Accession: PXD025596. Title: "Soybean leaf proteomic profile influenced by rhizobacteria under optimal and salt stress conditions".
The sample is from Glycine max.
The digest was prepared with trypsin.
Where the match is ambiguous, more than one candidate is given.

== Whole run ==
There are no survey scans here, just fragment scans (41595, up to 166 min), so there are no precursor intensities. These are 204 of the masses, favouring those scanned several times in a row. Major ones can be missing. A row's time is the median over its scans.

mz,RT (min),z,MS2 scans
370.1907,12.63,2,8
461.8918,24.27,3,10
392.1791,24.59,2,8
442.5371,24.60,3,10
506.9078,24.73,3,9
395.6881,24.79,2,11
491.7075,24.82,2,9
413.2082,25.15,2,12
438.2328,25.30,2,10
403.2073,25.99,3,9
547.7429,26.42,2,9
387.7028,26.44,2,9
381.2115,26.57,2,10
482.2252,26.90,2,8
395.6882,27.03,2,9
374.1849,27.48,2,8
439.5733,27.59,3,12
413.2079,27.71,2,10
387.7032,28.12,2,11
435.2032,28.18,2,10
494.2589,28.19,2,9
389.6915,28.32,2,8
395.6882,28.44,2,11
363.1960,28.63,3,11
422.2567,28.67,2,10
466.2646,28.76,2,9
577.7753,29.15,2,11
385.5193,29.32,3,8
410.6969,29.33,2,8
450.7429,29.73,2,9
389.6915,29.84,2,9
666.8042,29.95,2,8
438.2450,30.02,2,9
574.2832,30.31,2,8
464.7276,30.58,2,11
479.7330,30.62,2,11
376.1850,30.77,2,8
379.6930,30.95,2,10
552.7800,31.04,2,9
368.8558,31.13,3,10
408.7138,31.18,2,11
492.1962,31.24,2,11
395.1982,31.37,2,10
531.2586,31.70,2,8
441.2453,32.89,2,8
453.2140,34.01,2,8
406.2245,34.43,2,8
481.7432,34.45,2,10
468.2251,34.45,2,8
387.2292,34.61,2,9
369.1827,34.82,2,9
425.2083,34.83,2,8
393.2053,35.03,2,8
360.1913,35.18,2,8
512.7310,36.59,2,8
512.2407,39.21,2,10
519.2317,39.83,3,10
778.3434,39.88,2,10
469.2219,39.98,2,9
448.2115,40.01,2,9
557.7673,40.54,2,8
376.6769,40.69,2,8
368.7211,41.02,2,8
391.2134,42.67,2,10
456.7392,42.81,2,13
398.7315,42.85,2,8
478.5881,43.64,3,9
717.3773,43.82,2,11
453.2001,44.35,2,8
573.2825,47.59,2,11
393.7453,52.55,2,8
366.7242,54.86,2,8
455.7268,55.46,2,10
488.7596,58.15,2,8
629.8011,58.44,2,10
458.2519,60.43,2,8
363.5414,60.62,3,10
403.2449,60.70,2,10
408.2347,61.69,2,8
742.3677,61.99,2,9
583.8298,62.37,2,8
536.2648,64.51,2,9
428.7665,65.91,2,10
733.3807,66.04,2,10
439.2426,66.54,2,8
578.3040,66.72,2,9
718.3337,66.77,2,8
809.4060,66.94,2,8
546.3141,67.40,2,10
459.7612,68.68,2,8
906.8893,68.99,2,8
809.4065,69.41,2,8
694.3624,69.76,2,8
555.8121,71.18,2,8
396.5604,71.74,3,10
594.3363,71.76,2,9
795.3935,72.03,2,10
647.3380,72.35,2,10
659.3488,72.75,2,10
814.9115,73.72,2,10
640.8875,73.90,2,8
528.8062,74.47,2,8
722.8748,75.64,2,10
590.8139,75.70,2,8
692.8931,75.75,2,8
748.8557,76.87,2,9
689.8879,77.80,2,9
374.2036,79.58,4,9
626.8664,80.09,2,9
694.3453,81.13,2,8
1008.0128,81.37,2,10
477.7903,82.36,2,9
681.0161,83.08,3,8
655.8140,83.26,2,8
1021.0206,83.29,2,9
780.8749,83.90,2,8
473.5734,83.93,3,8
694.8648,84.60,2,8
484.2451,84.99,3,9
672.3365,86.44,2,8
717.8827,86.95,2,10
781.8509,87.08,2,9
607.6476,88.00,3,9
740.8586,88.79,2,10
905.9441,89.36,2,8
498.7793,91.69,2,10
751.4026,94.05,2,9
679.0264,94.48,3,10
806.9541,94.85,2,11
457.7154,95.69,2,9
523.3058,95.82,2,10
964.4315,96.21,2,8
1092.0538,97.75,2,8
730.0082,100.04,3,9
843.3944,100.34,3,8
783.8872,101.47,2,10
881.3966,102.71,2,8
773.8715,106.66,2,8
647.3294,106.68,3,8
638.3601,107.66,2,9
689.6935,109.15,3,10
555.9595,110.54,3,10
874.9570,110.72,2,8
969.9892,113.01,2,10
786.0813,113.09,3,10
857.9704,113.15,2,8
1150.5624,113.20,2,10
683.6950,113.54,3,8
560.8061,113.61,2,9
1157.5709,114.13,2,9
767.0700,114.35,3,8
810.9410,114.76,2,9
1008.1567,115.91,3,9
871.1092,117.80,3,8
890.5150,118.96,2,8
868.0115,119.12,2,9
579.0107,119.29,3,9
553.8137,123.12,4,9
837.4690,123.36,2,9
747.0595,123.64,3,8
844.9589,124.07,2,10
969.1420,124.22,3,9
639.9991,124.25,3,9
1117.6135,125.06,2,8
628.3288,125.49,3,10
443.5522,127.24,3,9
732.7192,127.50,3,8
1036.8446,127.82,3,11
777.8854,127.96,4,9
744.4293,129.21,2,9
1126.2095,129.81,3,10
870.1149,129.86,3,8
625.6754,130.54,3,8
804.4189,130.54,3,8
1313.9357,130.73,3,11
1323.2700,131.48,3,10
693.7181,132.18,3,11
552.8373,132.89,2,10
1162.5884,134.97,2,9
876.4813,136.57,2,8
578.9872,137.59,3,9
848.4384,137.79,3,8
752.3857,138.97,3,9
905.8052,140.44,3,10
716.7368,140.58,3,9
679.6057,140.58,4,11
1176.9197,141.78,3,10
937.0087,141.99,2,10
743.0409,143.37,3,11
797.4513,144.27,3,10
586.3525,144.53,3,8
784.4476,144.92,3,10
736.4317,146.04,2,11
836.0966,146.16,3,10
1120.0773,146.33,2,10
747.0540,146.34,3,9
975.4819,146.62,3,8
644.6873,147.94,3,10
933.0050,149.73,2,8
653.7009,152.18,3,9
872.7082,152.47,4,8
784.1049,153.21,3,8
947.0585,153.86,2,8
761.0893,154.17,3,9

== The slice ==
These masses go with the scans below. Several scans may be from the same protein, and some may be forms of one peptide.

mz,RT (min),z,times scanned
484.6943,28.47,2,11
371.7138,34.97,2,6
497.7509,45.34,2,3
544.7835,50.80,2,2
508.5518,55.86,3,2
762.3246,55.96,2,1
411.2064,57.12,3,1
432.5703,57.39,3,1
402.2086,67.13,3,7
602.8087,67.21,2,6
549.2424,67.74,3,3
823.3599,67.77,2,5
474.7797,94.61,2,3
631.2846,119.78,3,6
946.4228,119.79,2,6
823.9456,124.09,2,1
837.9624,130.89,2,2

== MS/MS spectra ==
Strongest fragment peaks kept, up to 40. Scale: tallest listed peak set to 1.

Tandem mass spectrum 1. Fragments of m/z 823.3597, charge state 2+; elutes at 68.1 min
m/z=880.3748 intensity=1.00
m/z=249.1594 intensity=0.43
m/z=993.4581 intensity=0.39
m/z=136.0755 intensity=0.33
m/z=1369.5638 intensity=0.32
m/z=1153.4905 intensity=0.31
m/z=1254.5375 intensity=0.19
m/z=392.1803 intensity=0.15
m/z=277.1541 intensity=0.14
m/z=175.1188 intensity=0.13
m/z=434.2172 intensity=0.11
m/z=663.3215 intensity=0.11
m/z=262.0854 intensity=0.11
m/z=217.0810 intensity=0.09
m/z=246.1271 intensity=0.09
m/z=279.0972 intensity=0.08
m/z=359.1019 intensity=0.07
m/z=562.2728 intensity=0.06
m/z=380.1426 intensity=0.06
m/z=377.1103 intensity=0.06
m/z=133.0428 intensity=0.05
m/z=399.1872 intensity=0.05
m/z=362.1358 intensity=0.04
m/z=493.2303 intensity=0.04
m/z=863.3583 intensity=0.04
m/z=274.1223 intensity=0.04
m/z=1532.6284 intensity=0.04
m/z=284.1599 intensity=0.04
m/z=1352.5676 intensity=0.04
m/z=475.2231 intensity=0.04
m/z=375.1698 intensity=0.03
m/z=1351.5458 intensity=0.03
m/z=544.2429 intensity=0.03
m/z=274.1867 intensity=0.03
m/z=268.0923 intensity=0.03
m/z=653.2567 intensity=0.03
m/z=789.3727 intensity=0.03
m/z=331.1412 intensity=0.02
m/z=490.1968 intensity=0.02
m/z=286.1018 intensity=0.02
Best match: IYDTC(+57.02)IGC(+57.02)TQC(+57.02)VR
Reliability: 99%
Protein: Photosystem I iron-sulfur center (psaC, Q2PMN3)
Identified fragments:
- 880.3748: y7+
- 249.1594: a2+
- 993.4581: y8+
- 136.0755: immonium Y
- 1369.5638: y11+
- 1153.4905: y9+
- 1254.5375: y10+
- 392.1803: b3+
- 277.1541: b2+
- 175.1188: y1+
- 434.2172: y3+
- 663.3215: y5+
- 262.0854: int TC(+57.02)
- 217.0810: int DT
- 246.1271: int C(+57.02)I-CO
- 279.0972: int YD
- 359.1019: int DTC(+57.02)-H2O
- 562.2728: y4+
- 380.1426: int YDT
- 377.1103: int DTC(+57.02)
- 133.0428: immonium C(cam)
- 362.1358: int YDT-H2O
- 493.2303: b4+
- 274.1223: int C(+57.02)I
- 1532.6284: y12+
- 475.2231: b4-H2O+
- 375.1698: int TC(+57.02)I
- 1351.5458: y11-H2O+
- 274.1867: y2+
- 653.2567: b5+
- 331.1412: int C(+57.02)IG
- 490.1968: int DTC(+57.02)I

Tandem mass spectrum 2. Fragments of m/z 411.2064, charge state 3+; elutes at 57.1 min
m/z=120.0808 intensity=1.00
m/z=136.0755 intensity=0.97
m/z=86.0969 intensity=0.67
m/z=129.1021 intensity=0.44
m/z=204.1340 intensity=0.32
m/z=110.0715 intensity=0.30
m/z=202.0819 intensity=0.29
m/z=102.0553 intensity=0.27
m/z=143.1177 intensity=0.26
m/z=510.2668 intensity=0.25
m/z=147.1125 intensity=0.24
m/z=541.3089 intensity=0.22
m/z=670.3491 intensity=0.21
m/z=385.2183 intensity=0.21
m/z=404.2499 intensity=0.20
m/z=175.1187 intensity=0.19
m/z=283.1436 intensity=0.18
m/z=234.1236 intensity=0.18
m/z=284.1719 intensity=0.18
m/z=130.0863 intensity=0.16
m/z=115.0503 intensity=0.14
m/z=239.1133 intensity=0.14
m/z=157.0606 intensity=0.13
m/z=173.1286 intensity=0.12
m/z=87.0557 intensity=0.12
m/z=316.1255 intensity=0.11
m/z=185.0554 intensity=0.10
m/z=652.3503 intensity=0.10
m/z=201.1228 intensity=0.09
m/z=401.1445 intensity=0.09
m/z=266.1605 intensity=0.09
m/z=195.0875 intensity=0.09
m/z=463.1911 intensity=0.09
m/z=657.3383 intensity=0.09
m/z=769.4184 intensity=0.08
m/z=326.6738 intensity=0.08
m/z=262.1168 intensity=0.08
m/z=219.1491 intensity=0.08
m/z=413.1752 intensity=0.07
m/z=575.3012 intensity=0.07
Best match: SNNFVEGVTHK
Reliability: 99%
Protein: V-type proton ATPase subunit C (LOC100813963, I1N7Z4)
Identified fragments:
- 120.0808: immonium F
- 129.1021: y1-H2O+
- 110.0715: immonium H
- 202.0819: b2+
- 102.0553: immonium E
- 147.1125: y1+
- 541.3089: y5+
- 670.3491: y6+
- 385.2183: y3+
- 284.1719: y2+
- 130.0863: y1-NH3+
- 87.0557: immonium N
- 316.1255: b3+
- 185.0554: b2-NH3+
- 266.1605: y2-H2O+
- 463.1911: b4+
- 769.4184: y7+
- 326.6738: y6-H2O++

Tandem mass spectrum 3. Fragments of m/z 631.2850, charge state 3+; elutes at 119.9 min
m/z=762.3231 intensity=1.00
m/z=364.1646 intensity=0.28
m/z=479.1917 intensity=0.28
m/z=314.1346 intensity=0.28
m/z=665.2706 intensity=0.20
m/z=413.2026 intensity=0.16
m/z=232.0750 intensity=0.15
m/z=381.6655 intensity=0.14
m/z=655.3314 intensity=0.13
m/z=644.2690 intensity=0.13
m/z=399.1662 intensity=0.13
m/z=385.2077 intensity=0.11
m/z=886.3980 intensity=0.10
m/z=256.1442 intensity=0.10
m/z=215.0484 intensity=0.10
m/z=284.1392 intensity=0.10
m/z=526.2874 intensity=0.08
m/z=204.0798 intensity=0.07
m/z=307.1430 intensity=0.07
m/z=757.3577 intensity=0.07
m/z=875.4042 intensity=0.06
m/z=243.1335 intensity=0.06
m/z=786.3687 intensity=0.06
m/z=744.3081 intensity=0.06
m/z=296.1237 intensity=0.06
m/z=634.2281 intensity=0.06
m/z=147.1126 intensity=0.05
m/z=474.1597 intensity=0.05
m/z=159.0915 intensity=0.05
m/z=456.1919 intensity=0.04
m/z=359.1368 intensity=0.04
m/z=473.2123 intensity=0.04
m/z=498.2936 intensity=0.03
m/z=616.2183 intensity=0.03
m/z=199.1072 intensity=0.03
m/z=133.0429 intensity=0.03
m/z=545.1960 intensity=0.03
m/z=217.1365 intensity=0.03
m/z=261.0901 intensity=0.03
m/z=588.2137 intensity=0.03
Best match: AC(+57.02)PTDVLEMIPWDGC(+57.02)K
Reliability: 99%
Protein: Photosystem I iron-sulfur center (psaC, Q2PMN3)
Identified fragments:
- 762.3231: y6+
- 364.1646: y3+
- 479.1917: y4+
- 314.1346: int PTD
- 665.2706: y5+
- 413.2026: int PTDV
- 232.0750: b2+
- 381.6655: y6++
- 655.3314: int PTDVLE
- 644.2690: b6+
- 399.1662: int PWD
- 886.3980: b8+
- 256.1442: int PW-CO
- 284.1392: int PW
- 526.2874: int PTDVL
- 204.0798: a2+
- 307.1430: y2+
- 757.3577: b7+
- 875.4042: y7+
- 243.1335: int LE
- 744.3081: y6-H2O+
- 296.1237: int PTD-H2O
- 147.1126: y1+
- 159.0915: immonium W
- 359.1368: int C(+57.02)PT
- 616.2183: int PWDGC(+57.02)
- 199.1072: int PT
- 133.0429: immonium C(cam)
- 261.0901: int EM

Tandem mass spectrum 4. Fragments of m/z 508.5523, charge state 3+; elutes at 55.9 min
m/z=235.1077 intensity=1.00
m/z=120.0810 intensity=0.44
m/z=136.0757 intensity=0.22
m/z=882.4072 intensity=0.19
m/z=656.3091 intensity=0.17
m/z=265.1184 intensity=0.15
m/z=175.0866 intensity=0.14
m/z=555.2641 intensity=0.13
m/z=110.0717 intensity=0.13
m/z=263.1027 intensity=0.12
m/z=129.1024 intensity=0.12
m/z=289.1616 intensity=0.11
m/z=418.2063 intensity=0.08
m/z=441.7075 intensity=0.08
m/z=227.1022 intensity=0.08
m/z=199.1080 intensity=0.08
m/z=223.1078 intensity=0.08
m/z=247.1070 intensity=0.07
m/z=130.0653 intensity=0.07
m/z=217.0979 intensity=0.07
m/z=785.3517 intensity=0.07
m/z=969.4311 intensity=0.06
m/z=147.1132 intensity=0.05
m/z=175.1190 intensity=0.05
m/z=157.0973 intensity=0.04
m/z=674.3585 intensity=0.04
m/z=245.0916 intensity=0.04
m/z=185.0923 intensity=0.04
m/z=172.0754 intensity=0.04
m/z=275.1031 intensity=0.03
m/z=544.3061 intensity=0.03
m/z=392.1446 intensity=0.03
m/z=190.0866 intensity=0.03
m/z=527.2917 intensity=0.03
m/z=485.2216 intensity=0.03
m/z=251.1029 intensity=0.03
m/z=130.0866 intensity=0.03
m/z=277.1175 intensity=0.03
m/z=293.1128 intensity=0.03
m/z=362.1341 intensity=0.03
Best match: DFEYSPETHENR
Reliability: 99%
Protein: V-type proton ATPase subunit C (LOC100813963, I1N7Z4)
Identified fragments:
- 235.1077: a2+
- 120.0810: immonium F
- 136.0757: immonium Y
- 882.4072: y7+
- 656.3091: y5+
- 265.1184: int EY-CO
- 555.2641: y4+
- 110.0717: immonium H
- 263.1027: b2+
- 289.1616: y2+
- 418.2063: y3+
- 441.7075: y7++
- 227.1022: int PE
- 199.1080: int PE-CO
- 223.1078: int YS-CO
- 785.3517: y6+
- 969.4311: y8+
- 175.1190: y1+
- 157.0973: int SP-CO
- 245.0916: b2-H2O+
- 185.0923: int SP
- 275.1031: int EY-H2O
- 392.1446: b3+
- 485.2216: y8++
- 251.1029: int YS
- 277.1175: int FE
- 293.1128: int EY

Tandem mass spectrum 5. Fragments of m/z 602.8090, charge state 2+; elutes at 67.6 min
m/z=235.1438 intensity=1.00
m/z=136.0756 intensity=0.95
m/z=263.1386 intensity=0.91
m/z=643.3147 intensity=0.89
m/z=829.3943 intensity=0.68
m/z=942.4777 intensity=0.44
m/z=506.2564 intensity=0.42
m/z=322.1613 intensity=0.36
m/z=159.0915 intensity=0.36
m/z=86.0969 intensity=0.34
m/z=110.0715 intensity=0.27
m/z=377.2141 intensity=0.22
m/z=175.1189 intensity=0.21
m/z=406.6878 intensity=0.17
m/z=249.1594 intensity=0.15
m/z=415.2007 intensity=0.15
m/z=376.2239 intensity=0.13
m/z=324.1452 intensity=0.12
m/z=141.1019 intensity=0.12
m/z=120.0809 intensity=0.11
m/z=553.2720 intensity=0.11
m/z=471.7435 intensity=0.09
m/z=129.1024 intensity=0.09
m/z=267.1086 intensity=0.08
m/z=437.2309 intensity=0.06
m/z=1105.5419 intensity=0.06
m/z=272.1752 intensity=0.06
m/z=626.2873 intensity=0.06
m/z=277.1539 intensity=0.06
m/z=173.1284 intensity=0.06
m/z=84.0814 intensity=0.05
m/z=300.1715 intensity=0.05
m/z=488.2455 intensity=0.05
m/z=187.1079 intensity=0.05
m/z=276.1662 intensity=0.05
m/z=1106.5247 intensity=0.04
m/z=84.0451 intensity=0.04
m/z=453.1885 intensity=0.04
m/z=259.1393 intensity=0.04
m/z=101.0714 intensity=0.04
Best match: VYLWHETTR
Reliability: 99%
Protein: Photosystem I iron-sulfur center (psaC, Q2PMN3)
Identified fragments:
- 235.1438: a2+
- 136.0756: immonium Y
- 263.1386: b2+
- 643.3147: y5+
- 829.3943: y6+
- 942.4777: y7+
- 506.2564: y4+
- 322.1613: y5++
- 159.0915: immonium W
- 86.0969: immonium L/I
- 110.0715: immonium H
- 377.2141: y3+
- 175.1189: y1+
- 406.6878: y6-NH3++
- 249.1594: int YL-CO
- 415.2007: y6++
- 376.2239: b3+
- 324.1452: int WH
- 553.2720: y8++
- 471.7435: y7++
- 267.1086: int HE
- 437.2309: int LWH
- 1105.5419: y8+
- 272.1752: int LW-CO
- 626.2873: y5-NH3+
- 277.1539: int YL
- 300.1715: int LW
- 488.2455: y4-H2O+
- 276.1662: y2+
- 84.0451: immonium E-H2O
- 453.1885: int WHE
- 259.1393: y2-NH3+

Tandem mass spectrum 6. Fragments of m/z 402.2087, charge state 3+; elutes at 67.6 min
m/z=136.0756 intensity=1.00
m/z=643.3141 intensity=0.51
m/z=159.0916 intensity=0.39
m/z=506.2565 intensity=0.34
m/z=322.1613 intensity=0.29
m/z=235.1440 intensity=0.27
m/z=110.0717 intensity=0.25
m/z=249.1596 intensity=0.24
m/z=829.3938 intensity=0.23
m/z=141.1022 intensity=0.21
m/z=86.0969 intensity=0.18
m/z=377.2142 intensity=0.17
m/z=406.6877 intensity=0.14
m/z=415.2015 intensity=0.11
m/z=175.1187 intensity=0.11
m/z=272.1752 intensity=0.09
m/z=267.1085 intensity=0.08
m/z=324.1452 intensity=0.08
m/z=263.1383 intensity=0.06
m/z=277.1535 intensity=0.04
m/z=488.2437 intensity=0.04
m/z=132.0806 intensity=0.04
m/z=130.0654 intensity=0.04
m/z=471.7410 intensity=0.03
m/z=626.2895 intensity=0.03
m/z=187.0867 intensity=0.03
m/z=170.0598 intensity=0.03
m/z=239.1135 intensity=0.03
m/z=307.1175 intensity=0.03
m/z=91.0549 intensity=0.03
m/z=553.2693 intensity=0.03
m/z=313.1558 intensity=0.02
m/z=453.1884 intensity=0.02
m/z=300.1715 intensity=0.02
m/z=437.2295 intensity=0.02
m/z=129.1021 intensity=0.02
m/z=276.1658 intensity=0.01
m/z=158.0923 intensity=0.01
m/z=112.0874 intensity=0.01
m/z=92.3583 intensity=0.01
The same neutral mass as scan 5, at another charge and at about the same time. The peaks in common include that scan's y3+, y4+, y5+, y5++, y6+, y6++, y7++ and y8++.
Best match: VYLWHETTR
Reliability: 99%
Protein: Photosystem I iron-sulfur center (psaC, Q2PMN3)
Identified fragments:
- 136.0756: immonium Y
- 643.3141: y5+
- 159.0916: immonium W
- 506.2565: y4+
- 322.1613: y5++
- 235.1440: a2+
- 110.0717: immonium H
- 249.1596: int YL-CO
- 829.3938: y6+
- 86.0969: immonium L/I
- 377.2142: y3+
- 406.6877: y6-NH3++
- 415.2015: y6++
- 175.1187: y1+
- 272.1752: int LW-CO
- 267.1085: int HE
- 324.1452: int WH
- 263.1383: b2+
- 277.1535: int YL
- 488.2437: y4-H2O+
- 471.7410: y7++
- 626.2895: y5-NH3+
- 239.1135: int HE-CO
- 553.2693: y8++
- 313.1558: y5-H2O++
- 453.1884: int WHE
- 300.1715: int LW
- 437.2295: int LWH
- 276.1658: y2+
- 158.0923: y1-NH3+
- 112.0874: immonium R-NH3

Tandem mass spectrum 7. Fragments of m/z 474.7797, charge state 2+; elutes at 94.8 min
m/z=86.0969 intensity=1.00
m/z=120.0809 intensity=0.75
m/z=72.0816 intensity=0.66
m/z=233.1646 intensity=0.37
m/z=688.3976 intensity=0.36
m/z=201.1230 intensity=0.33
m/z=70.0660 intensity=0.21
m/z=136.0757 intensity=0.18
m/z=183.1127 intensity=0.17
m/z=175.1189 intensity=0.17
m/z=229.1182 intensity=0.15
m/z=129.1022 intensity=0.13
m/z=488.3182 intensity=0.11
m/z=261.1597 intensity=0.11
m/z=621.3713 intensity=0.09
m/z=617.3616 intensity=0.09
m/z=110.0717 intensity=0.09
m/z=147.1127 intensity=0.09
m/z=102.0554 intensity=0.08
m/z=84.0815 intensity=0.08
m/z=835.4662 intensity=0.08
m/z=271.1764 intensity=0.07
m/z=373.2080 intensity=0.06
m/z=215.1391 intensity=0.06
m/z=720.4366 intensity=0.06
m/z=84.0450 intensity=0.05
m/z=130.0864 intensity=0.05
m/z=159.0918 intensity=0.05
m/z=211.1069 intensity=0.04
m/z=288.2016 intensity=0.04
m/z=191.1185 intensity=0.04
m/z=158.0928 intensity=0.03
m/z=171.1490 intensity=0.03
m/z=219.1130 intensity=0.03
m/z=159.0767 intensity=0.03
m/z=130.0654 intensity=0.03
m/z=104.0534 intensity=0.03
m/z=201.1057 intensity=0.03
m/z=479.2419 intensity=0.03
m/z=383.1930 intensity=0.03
Best match: LFAESILR
Reliability: 99%
Protein: V-type proton ATPase subunit C (LOC100813963, I1N7Z4)
Identified fragments:
- 86.0969: immonium L/I
- 120.0809: immonium F
- 233.1646: a2+
- 688.3976: y6+
- 201.1230: int SI
- 183.1127: int SI-H2O
- 175.1189: y1+
- 488.3182: y4+
- 261.1597: b2+
- 617.3616: y5+
- 102.0554: immonium E
- 835.4662: y7+
- 271.1764: y2-NH3+
- 84.0450: immonium E-H2O
- 288.2016: y2+
- 191.1185: int FA-CO
- 158.0928: y1-NH3+
- 219.1130: int FA

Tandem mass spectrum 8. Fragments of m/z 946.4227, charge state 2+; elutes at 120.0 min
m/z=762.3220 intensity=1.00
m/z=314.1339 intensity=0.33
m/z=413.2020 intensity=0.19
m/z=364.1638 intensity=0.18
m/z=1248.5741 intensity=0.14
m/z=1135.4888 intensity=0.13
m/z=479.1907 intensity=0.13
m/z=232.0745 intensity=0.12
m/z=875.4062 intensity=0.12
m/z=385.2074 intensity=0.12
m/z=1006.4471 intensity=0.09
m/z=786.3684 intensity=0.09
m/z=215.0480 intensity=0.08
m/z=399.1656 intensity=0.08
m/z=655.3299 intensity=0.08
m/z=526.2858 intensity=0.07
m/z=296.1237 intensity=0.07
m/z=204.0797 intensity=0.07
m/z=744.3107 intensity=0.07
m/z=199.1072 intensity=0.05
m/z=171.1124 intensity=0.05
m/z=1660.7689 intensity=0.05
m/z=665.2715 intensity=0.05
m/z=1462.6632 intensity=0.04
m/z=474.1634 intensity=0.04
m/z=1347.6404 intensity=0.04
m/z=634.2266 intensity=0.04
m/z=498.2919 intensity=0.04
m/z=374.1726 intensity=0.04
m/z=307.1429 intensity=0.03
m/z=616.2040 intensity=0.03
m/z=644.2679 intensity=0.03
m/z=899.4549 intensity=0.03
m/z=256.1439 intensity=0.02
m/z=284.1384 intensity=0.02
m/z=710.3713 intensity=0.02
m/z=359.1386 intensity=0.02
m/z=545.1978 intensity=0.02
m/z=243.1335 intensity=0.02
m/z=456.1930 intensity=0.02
Same neutral mass as scan 3, at another charge and at about the same time. The peaks in common include that scan's b2+, b6+, y2+, y3+, y4+, y5+, y6+ and y7+.
Best match: AC(+57.02)PTDVLEMIPWDGC(+57.02)K
Reliability: 99%
Protein: Photosystem I iron-sulfur center (psaC, Q2PMN3)
Identified fragments:
- 762.3220: y6+
- 314.1339: int PTD
- 413.2020: int PTDV
- 364.1638: y3+
- 1248.5741: y10+
- 1135.4888: y9+
- 479.1907: y4+
- 232.0745: b2+
- 875.4062: y7+
- 1006.4471: y8+
- 399.1656: int PWD
- 655.3299: int PTDVLE
- 526.2858: int PTDVL
- 296.1237: int PTD-H2O
- 204.0797: a2+
- 744.3107: y6-H2O+
- 199.1072: int PT
- 171.1124: int PT-CO
- 1660.7689: y14+
- 665.2715: y5+
- 1462.6632: y12+
- 474.1634: int C(+57.02)PTD
- 1347.6404: y11+
- 374.1726: int LEM
- 307.1429: y2+
- 644.2679: b6+
- 256.1439: int PW-CO
- 284.1384: int PW
- 359.1386: int C(+57.02)PT
- 545.1978: b5+
- 243.1335: int LE

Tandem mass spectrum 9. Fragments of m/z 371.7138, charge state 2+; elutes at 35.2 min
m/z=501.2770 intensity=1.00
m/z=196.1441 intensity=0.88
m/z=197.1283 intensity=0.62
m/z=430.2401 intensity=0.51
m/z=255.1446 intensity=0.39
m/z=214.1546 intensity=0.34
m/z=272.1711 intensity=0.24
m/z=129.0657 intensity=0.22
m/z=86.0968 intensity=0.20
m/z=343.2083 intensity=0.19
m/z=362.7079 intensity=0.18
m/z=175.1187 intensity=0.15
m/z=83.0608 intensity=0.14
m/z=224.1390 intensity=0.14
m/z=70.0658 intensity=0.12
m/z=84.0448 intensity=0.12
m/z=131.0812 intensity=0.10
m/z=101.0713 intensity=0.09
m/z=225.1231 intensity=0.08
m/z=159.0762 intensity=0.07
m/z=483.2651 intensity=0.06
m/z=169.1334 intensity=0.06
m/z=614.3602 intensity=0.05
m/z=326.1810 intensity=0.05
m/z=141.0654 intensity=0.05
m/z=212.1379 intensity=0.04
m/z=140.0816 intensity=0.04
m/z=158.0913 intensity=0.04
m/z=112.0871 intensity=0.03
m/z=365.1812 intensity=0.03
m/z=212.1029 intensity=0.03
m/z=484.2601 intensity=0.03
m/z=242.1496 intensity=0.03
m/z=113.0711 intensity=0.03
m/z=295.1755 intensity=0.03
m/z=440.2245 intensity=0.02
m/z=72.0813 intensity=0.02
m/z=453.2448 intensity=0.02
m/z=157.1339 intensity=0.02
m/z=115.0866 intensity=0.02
Best match: QIASAPR
Reliability: 99%
Protein: Photosystem I iron-sulfur center (psaC, Q2PMN3)
Identified fragments:
- 501.2770: y5+
- 430.2401: y4+
- 255.1446: y2-NH3+
- 214.1546: a2+
- 272.1711: y2+
- 86.0968: immonium L/I
- 343.2083: y3+
- 362.7079: precursor-H2O++
- 175.1187: y1+
- 224.1390: b2-H2O+
- 70.0658: immonium P
- 84.0448: immonium Q-NH3
- 131.0812: int AS-CO
- 101.0713: a1+
- 225.1231: b2-NH3+
- 159.0762: int AS
- 483.2651: y5-H2O+
- 614.3602: y6+
- 326.1810: y3-NH3+
- 141.0654: int AS-H2O
- 158.0913: y1-NH3+
- 112.0871: immonium R-NH3
- 242.1496: b2+
- 295.1755: b3-H2O+
- 453.2448: b5-H2O+

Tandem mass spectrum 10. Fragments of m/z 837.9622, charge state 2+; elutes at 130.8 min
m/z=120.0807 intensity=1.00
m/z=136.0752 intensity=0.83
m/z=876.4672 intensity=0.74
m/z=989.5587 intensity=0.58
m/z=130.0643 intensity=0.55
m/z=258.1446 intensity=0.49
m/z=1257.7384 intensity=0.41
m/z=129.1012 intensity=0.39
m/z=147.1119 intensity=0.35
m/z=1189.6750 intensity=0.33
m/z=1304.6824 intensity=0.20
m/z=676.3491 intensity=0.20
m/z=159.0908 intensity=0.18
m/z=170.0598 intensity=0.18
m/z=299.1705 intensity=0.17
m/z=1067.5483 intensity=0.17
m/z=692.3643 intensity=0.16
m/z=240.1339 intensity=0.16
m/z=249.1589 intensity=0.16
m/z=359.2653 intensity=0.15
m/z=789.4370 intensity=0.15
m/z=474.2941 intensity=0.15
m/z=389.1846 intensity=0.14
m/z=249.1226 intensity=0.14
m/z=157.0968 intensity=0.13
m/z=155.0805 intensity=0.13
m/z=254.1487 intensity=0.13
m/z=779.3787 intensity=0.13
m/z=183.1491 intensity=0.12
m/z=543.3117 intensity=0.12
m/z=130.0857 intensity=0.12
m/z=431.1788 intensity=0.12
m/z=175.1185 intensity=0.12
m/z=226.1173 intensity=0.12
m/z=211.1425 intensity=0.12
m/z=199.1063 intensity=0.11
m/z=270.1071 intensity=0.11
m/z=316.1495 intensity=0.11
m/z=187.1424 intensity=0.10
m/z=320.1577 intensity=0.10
Best match: VGTLDSLLSLSDDLVK
Reliability: 99%
Protein: a variant or close relative of V-type proton ATPase subunit C (LOC100813963, I1N7Z4)
Identified fragments:
- 876.4672: y8+
- 989.5587: y9+
- 258.1446: b3+
- 129.1012: a2+
- 147.1119: y1+
- 1189.6750: y11+
- 1304.6824: y12+
- 676.3491: y6+
- 240.1339: b3-H2O+
- 359.2653: y3+
- 789.4370: y7+
- 474.2941: y4+
- 157.0968: b2+
- 543.3117: y10-NH3++
- 130.0857: y1-NH3+
- 431.1788: int LSDD
- 316.1495: int LDS

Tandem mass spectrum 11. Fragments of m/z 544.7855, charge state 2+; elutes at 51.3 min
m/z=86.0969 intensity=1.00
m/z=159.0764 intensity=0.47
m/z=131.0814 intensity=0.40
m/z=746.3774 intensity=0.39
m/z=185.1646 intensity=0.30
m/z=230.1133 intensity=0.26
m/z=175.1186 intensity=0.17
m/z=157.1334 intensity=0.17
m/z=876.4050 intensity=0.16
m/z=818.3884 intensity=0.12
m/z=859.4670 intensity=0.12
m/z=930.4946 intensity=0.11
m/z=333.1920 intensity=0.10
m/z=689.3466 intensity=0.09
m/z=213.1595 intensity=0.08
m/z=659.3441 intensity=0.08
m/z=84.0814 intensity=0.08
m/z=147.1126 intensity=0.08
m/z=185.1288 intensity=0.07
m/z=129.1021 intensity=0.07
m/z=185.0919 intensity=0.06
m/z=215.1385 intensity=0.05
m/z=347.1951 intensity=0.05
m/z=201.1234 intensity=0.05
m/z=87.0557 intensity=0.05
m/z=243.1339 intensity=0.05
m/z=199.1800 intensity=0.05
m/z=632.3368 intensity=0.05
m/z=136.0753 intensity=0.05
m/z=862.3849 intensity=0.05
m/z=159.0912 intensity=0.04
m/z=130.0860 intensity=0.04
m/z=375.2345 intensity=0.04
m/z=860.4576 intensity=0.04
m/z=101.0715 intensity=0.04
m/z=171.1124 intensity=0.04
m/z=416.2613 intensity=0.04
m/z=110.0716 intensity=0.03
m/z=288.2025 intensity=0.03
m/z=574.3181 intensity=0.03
Best match: LVEDQESLR
Reliability: 90%
Protein: a variant or close relative of V-type proton ATPase subunit C (LOC100813963, I1N7Z4)
Identified fragments:
- 86.0969: immonium L/I
- 185.1646: a2+
- 175.1186: y1+
- 876.4050: y7+
- 213.1595: b2+
- 632.3368: y5+
- 375.2345: y3+
- 101.0715: immonium Q
- 288.2025: y2+
Likely interfering peptide: SAIEDVQAEK [z=2] - y1+ 147.1126, b2+ 159.0764, y3+ 347.1951, y5+ 574.3181, y6+ 689.3466, y7+ 818.3884

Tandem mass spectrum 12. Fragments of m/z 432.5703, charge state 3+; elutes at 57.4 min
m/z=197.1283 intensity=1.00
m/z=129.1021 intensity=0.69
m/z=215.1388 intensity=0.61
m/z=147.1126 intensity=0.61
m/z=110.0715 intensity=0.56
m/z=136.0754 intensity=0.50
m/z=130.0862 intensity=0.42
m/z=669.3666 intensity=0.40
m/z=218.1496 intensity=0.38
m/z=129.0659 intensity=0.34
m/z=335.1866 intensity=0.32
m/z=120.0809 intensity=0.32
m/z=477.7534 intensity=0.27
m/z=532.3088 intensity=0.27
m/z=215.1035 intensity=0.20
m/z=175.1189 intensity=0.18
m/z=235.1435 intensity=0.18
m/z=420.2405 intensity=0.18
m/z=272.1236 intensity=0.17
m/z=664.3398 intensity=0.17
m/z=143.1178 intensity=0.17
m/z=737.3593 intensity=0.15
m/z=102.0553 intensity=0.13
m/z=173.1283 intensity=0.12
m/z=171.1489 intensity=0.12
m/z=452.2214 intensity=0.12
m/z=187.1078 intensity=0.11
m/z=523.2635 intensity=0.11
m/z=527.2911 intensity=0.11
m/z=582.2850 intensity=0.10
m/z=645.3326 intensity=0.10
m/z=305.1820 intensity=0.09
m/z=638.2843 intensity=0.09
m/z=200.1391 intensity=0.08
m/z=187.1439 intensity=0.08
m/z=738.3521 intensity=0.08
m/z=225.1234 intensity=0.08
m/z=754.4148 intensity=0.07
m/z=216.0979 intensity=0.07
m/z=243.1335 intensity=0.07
Best match: EIVDGIHSQVAK
Reliability: 99%
Protein: V-type proton ATPase subunit C (LOC100813963, I1N7Z4)
Identified fragments:
- 129.1021: y1-H2O+
- 215.1388: a2+
- 147.1126: y1+
- 110.0715: immonium H
- 130.0862: y1-NH3+
- 669.3666: y6+
- 218.1496: y2+
- 335.1866: y6++
- 477.7534: y9++
- 532.3088: y5+
- 215.1035: int VD
- 420.2405: y8++
- 272.1236: int VDG
- 102.0553: a1+
- 452.2214: int HSQV
- 187.1078: int VD-CO
- 527.2911: y10++
- 200.1391: y2-H2O+
- 225.1234: b2-H2O+
- 216.0979: int SQ
- 243.1335: b2+

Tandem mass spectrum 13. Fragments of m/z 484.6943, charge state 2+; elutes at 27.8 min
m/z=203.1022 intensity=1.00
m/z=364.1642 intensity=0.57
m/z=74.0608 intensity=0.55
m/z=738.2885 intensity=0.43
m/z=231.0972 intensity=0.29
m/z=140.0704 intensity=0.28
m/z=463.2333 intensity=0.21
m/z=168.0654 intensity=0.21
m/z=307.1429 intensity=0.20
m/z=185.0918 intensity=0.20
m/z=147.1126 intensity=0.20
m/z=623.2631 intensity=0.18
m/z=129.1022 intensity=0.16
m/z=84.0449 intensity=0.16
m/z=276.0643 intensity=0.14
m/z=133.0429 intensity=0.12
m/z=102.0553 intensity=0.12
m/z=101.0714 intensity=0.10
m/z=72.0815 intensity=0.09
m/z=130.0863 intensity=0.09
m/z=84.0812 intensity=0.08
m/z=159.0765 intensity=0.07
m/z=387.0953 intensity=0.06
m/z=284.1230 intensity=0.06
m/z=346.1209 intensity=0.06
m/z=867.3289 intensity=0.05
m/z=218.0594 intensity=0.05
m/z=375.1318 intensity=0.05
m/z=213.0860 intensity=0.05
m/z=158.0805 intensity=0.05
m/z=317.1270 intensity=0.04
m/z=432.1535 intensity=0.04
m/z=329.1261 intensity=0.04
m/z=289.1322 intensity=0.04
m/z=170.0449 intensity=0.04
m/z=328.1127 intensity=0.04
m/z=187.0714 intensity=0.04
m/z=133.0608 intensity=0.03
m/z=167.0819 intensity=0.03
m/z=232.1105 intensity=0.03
Best match: TEDC(+57.02)VGC(+57.02)K
Reliability: 99%
Protein: Photosystem I iron-sulfur center (psaC, Q2PMN3)
Identified fragments:
- 203.1022: a2+
- 364.1642: y3+
- 74.0608: a1+
- 738.2885: y6+
- 231.0972: b2+
- 463.2333: y4+
- 307.1429: y2+
- 147.1126: y1+
- 623.2631: y5+
- 129.1022: y1-H2O+
- 84.0449: immonium E-H2O
- 276.0643: int DC(+57.02)
- 133.0429: immonium C(cam)
- 102.0553: immonium E
- 72.0815: immonium V
- 130.0863: y1-NH3+
- 84.0812: immonium K-NH3
- 346.1209: b3+
- 867.3289: y7+
- 218.0594: int GC(+57.02)
- 375.1318: int DC(+57.02)V
- 213.0860: b2-H2O+
- 317.1270: int C(+57.02)VG
- 432.1535: int DC(+57.02)VG
- 289.1322: y2-H2O+
- 328.1127: b3-H2O+

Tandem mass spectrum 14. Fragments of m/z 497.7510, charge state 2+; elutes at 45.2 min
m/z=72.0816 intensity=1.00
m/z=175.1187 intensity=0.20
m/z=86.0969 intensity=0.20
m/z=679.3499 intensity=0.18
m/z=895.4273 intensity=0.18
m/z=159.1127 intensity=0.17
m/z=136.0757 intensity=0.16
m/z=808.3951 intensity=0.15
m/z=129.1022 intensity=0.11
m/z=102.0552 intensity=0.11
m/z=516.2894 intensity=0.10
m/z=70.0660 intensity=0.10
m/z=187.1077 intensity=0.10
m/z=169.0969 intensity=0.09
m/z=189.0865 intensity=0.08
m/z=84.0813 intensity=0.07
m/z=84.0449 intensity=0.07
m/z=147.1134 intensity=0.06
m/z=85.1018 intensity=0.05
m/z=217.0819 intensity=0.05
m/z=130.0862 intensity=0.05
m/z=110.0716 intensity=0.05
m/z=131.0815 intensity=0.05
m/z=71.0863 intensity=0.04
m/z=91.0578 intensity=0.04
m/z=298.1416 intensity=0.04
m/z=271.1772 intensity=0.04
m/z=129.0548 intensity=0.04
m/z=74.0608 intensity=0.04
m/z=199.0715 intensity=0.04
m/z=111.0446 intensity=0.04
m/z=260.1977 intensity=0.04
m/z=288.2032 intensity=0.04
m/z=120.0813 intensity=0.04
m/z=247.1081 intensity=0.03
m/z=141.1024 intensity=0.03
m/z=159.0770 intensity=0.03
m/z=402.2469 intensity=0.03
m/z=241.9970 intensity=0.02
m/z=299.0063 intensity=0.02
Best match: VSEYNNIR
Reliability: 99%
Protein: V-type proton ATPase subunit C (LOC100813963, I1N7Z4)
Identified fragments:
- 72.0816: immonium V
- 175.1187: y1+
- 86.0969: immonium L/I
- 679.3499: y5+
- 895.4273: y7+
- 159.1127: a2+
- 136.0757: immonium Y
- 808.3951: y6+
- 102.0552: immonium E
- 516.2894: y4+
- 187.1077: b2+
- 169.0969: b2-H2O+
- 189.0865: int SE-CO
- 84.0449: immonium E-H2O
- 217.0819: int SE
- 298.1416: b3-H2O+
- 271.1772: y2-NH3+
- 199.0715: int SE-H2O
- 288.2032: y2+
- 402.2469: y3+

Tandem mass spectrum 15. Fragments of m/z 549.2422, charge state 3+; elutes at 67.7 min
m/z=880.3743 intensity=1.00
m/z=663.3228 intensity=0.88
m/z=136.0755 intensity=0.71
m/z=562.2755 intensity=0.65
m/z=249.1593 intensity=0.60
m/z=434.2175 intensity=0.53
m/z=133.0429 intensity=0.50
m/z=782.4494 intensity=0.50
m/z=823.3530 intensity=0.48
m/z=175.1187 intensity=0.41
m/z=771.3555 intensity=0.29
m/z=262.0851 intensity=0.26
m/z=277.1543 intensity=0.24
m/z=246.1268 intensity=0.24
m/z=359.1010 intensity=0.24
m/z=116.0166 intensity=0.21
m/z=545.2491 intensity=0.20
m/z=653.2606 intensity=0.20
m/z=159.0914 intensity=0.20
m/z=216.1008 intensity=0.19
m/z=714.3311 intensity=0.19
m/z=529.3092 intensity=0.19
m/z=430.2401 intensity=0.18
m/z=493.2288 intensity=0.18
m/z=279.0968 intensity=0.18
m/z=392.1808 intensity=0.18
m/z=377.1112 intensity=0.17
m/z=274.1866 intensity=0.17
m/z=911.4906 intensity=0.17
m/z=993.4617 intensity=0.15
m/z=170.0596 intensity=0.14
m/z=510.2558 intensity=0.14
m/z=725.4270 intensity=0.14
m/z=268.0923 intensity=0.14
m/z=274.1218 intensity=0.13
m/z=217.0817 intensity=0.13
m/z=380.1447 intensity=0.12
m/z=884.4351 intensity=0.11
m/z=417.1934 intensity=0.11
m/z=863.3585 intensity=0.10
The same neutral mass as scan 1, in a different charge state and at about the same time. The peaks in common include scan 1's b5+, y1+, y2+, y3+, y4+, y5+, y7+ and y8+.
Best match: IYDTC(+57.02)IGC(+57.02)TQC(+57.02)VR
Reliability: 99%
Protein: Photosystem I iron-sulfur center (psaC, Q2PMN3)
Identified fragments:
- 880.3743: y7+
- 663.3228: y5+
- 136.0755: immonium Y
- 562.2755: y4+
- 249.1593: a2+
- 434.2175: y3+
- 133.0429: immonium C(cam)
- 823.3530: precursor++
- 175.1187: y1+
- 262.0851: int TC(+57.02)
- 277.1543: b2+
- 246.1268: int C(+57.02)I-CO
- 359.1010: int DTC(+57.02)-H2O
- 545.2491: y4-NH3+
- 653.2606: b5+
- 493.2288: b4+
- 279.0968: int YD
- 392.1808: b3+
- 377.1112: int DTC(+57.02)
- 274.1866: y2+
- 993.4617: y8+
- 274.1218: int C(+57.02)I
- 217.0817: int DT
- 380.1447: int YDT
- 417.1934: y3-NH3+
Likely interfering peptide: WEGPVVAPSR [z=2] - y4+ 430.2401, y5+ 529.3092, y7+ 725.4270, y8+ 782.4494, y9+ 911.4906

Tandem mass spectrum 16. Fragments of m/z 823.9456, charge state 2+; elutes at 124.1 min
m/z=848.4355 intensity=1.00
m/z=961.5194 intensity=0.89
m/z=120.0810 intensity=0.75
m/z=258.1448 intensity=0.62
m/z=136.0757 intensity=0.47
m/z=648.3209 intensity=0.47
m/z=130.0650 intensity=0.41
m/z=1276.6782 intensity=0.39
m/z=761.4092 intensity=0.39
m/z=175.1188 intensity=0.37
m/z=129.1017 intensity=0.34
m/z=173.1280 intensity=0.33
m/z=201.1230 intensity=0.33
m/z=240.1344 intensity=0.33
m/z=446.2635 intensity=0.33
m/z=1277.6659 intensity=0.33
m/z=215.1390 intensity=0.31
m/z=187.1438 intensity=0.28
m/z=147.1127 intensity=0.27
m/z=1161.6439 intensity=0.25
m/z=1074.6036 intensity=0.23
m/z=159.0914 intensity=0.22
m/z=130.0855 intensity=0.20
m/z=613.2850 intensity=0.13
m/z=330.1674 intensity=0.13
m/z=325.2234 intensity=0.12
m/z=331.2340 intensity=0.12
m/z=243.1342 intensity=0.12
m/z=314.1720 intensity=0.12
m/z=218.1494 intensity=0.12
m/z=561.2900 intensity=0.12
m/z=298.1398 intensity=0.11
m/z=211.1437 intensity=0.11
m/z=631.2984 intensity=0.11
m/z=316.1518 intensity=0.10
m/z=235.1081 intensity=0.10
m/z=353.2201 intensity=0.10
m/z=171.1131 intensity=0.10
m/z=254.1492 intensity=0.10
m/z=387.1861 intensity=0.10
Best match: VGTLDSLLSLSDDLAK
Reliability: 99%
Protein: V-type proton ATPase subunit C (LOC100813963, I1N7Z4)
Identified fragments:
- 848.4355: y8+
- 961.5194: y9+
- 258.1448: b3+
- 648.3209: y6+
- 761.4092: y7+
- 129.1017: a2+
- 201.1230: y2-NH3+
- 240.1344: b3-H2O+
- 446.2635: y4+
- 215.1390: int TL
- 187.1438: int TL-CO
- 147.1127: y1+
- 1161.6439: y11+
- 1074.6036: y10+
- 130.0855: y1-NH3+
- 330.1674: int TLD
- 331.2340: y3+
- 218.1494: y2+
- 561.2900: y5+
- 298.1398: int LDS-H2O
- 631.2984: y6-NH3+
- 316.1518: int LDS
- 353.2201: b4-H2O+
- 387.1861: int GTLD

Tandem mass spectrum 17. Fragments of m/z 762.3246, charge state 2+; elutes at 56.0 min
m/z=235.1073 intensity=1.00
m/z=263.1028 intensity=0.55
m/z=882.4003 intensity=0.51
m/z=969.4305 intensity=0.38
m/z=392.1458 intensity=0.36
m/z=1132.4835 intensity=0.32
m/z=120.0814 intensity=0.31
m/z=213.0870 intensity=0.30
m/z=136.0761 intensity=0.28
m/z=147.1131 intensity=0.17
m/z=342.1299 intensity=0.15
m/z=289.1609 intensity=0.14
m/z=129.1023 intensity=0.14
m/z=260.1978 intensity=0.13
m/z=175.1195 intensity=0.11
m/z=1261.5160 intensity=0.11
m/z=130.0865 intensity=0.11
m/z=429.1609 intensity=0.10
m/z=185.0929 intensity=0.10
The same neutral mass as scan 4, at another charge and at about the same time. The peaks in common include that scan's b2+, b3+, y1+, y2+, y7+ and y8+.
Best match: DFEYSPETHENR
Reliability: 99%
Protein: V-type proton ATPase subunit C (LOC100813963, I1N7Z4)
Identified fragments:
- 235.1073: a2+
- 263.1028: b2+
- 882.4003: y7+
- 969.4305: y8+
- 392.1458: b3+
- 1132.4835: y9+
- 120.0814: immonium F
- 136.0761: immonium Y
- 289.1609: y2+
- 175.1195: y1+
- 185.0929: int SP

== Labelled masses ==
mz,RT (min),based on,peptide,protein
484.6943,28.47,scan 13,TEDC(+57.02)VGC(+57.02)K,psaC
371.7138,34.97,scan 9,QIASAPR,psaC
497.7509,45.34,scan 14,VSEYNNIR,V-type proton ATPase subunit C (I1N7Z4)
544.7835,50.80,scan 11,LVEDQESLR,a variant or close relative of V-type proton ATPase subunit C (I1N7Z4)
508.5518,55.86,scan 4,DFEYSPETHENR,V-type proton ATPase subunit C (I1N7Z4)
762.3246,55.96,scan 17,DFEYSPETHENR,V-type proton ATPase subunit C (I1N7Z4)
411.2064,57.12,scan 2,SNNFVEGVTHK,V-type proton ATPase subunit C (I1N7Z4)
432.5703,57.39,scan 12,EIVDGIHSQVAK,V-type proton ATPase subunit C (I1N7Z4)
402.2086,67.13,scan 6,VYLWHETTR,psaC
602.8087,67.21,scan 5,VYLWHETTR,psaC
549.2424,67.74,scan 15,IYDTC(+57.02)IGC(+57.02)TQC(+57.02)VR,psaC
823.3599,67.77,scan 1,IYDTC(+57.02)IGC(+57.02)TQC(+57.02)VR,psaC
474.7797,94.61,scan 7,LFAESILR,V-type proton ATPase subunit C (I1N7Z4)
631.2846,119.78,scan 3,AC(+57.02)PTDVLEMIPWDGC(+57.02)K,psaC
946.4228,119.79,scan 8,AC(+57.02)PTDVLEMIPWDGC(+57.02)K,psaC
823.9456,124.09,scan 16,VGTLDSLLSLSDDLAK,V-type proton ATPase subunit C (I1N7Z4)
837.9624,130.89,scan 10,VGTLDSLLSLSDDLVK,a variant or close relative of V-type proton ATPase subunit C (I1N7Z4)

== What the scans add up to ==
- Scans 1, 3, 5, 6, 8, 9, 13 and 15: 5 peptides of Photosystem I iron-sulfur center (psaC, Q2PMN3). These scans cover residues 7-35, 38-52 and 67-75 of its 81 residues.
- Scans 2, 4, 7, 10, 11, 12, 14, 16 and 17: 8 peptides of V-type proton ATPase subunit C (LOC100813963, I1N7Z4) or of its close relatives.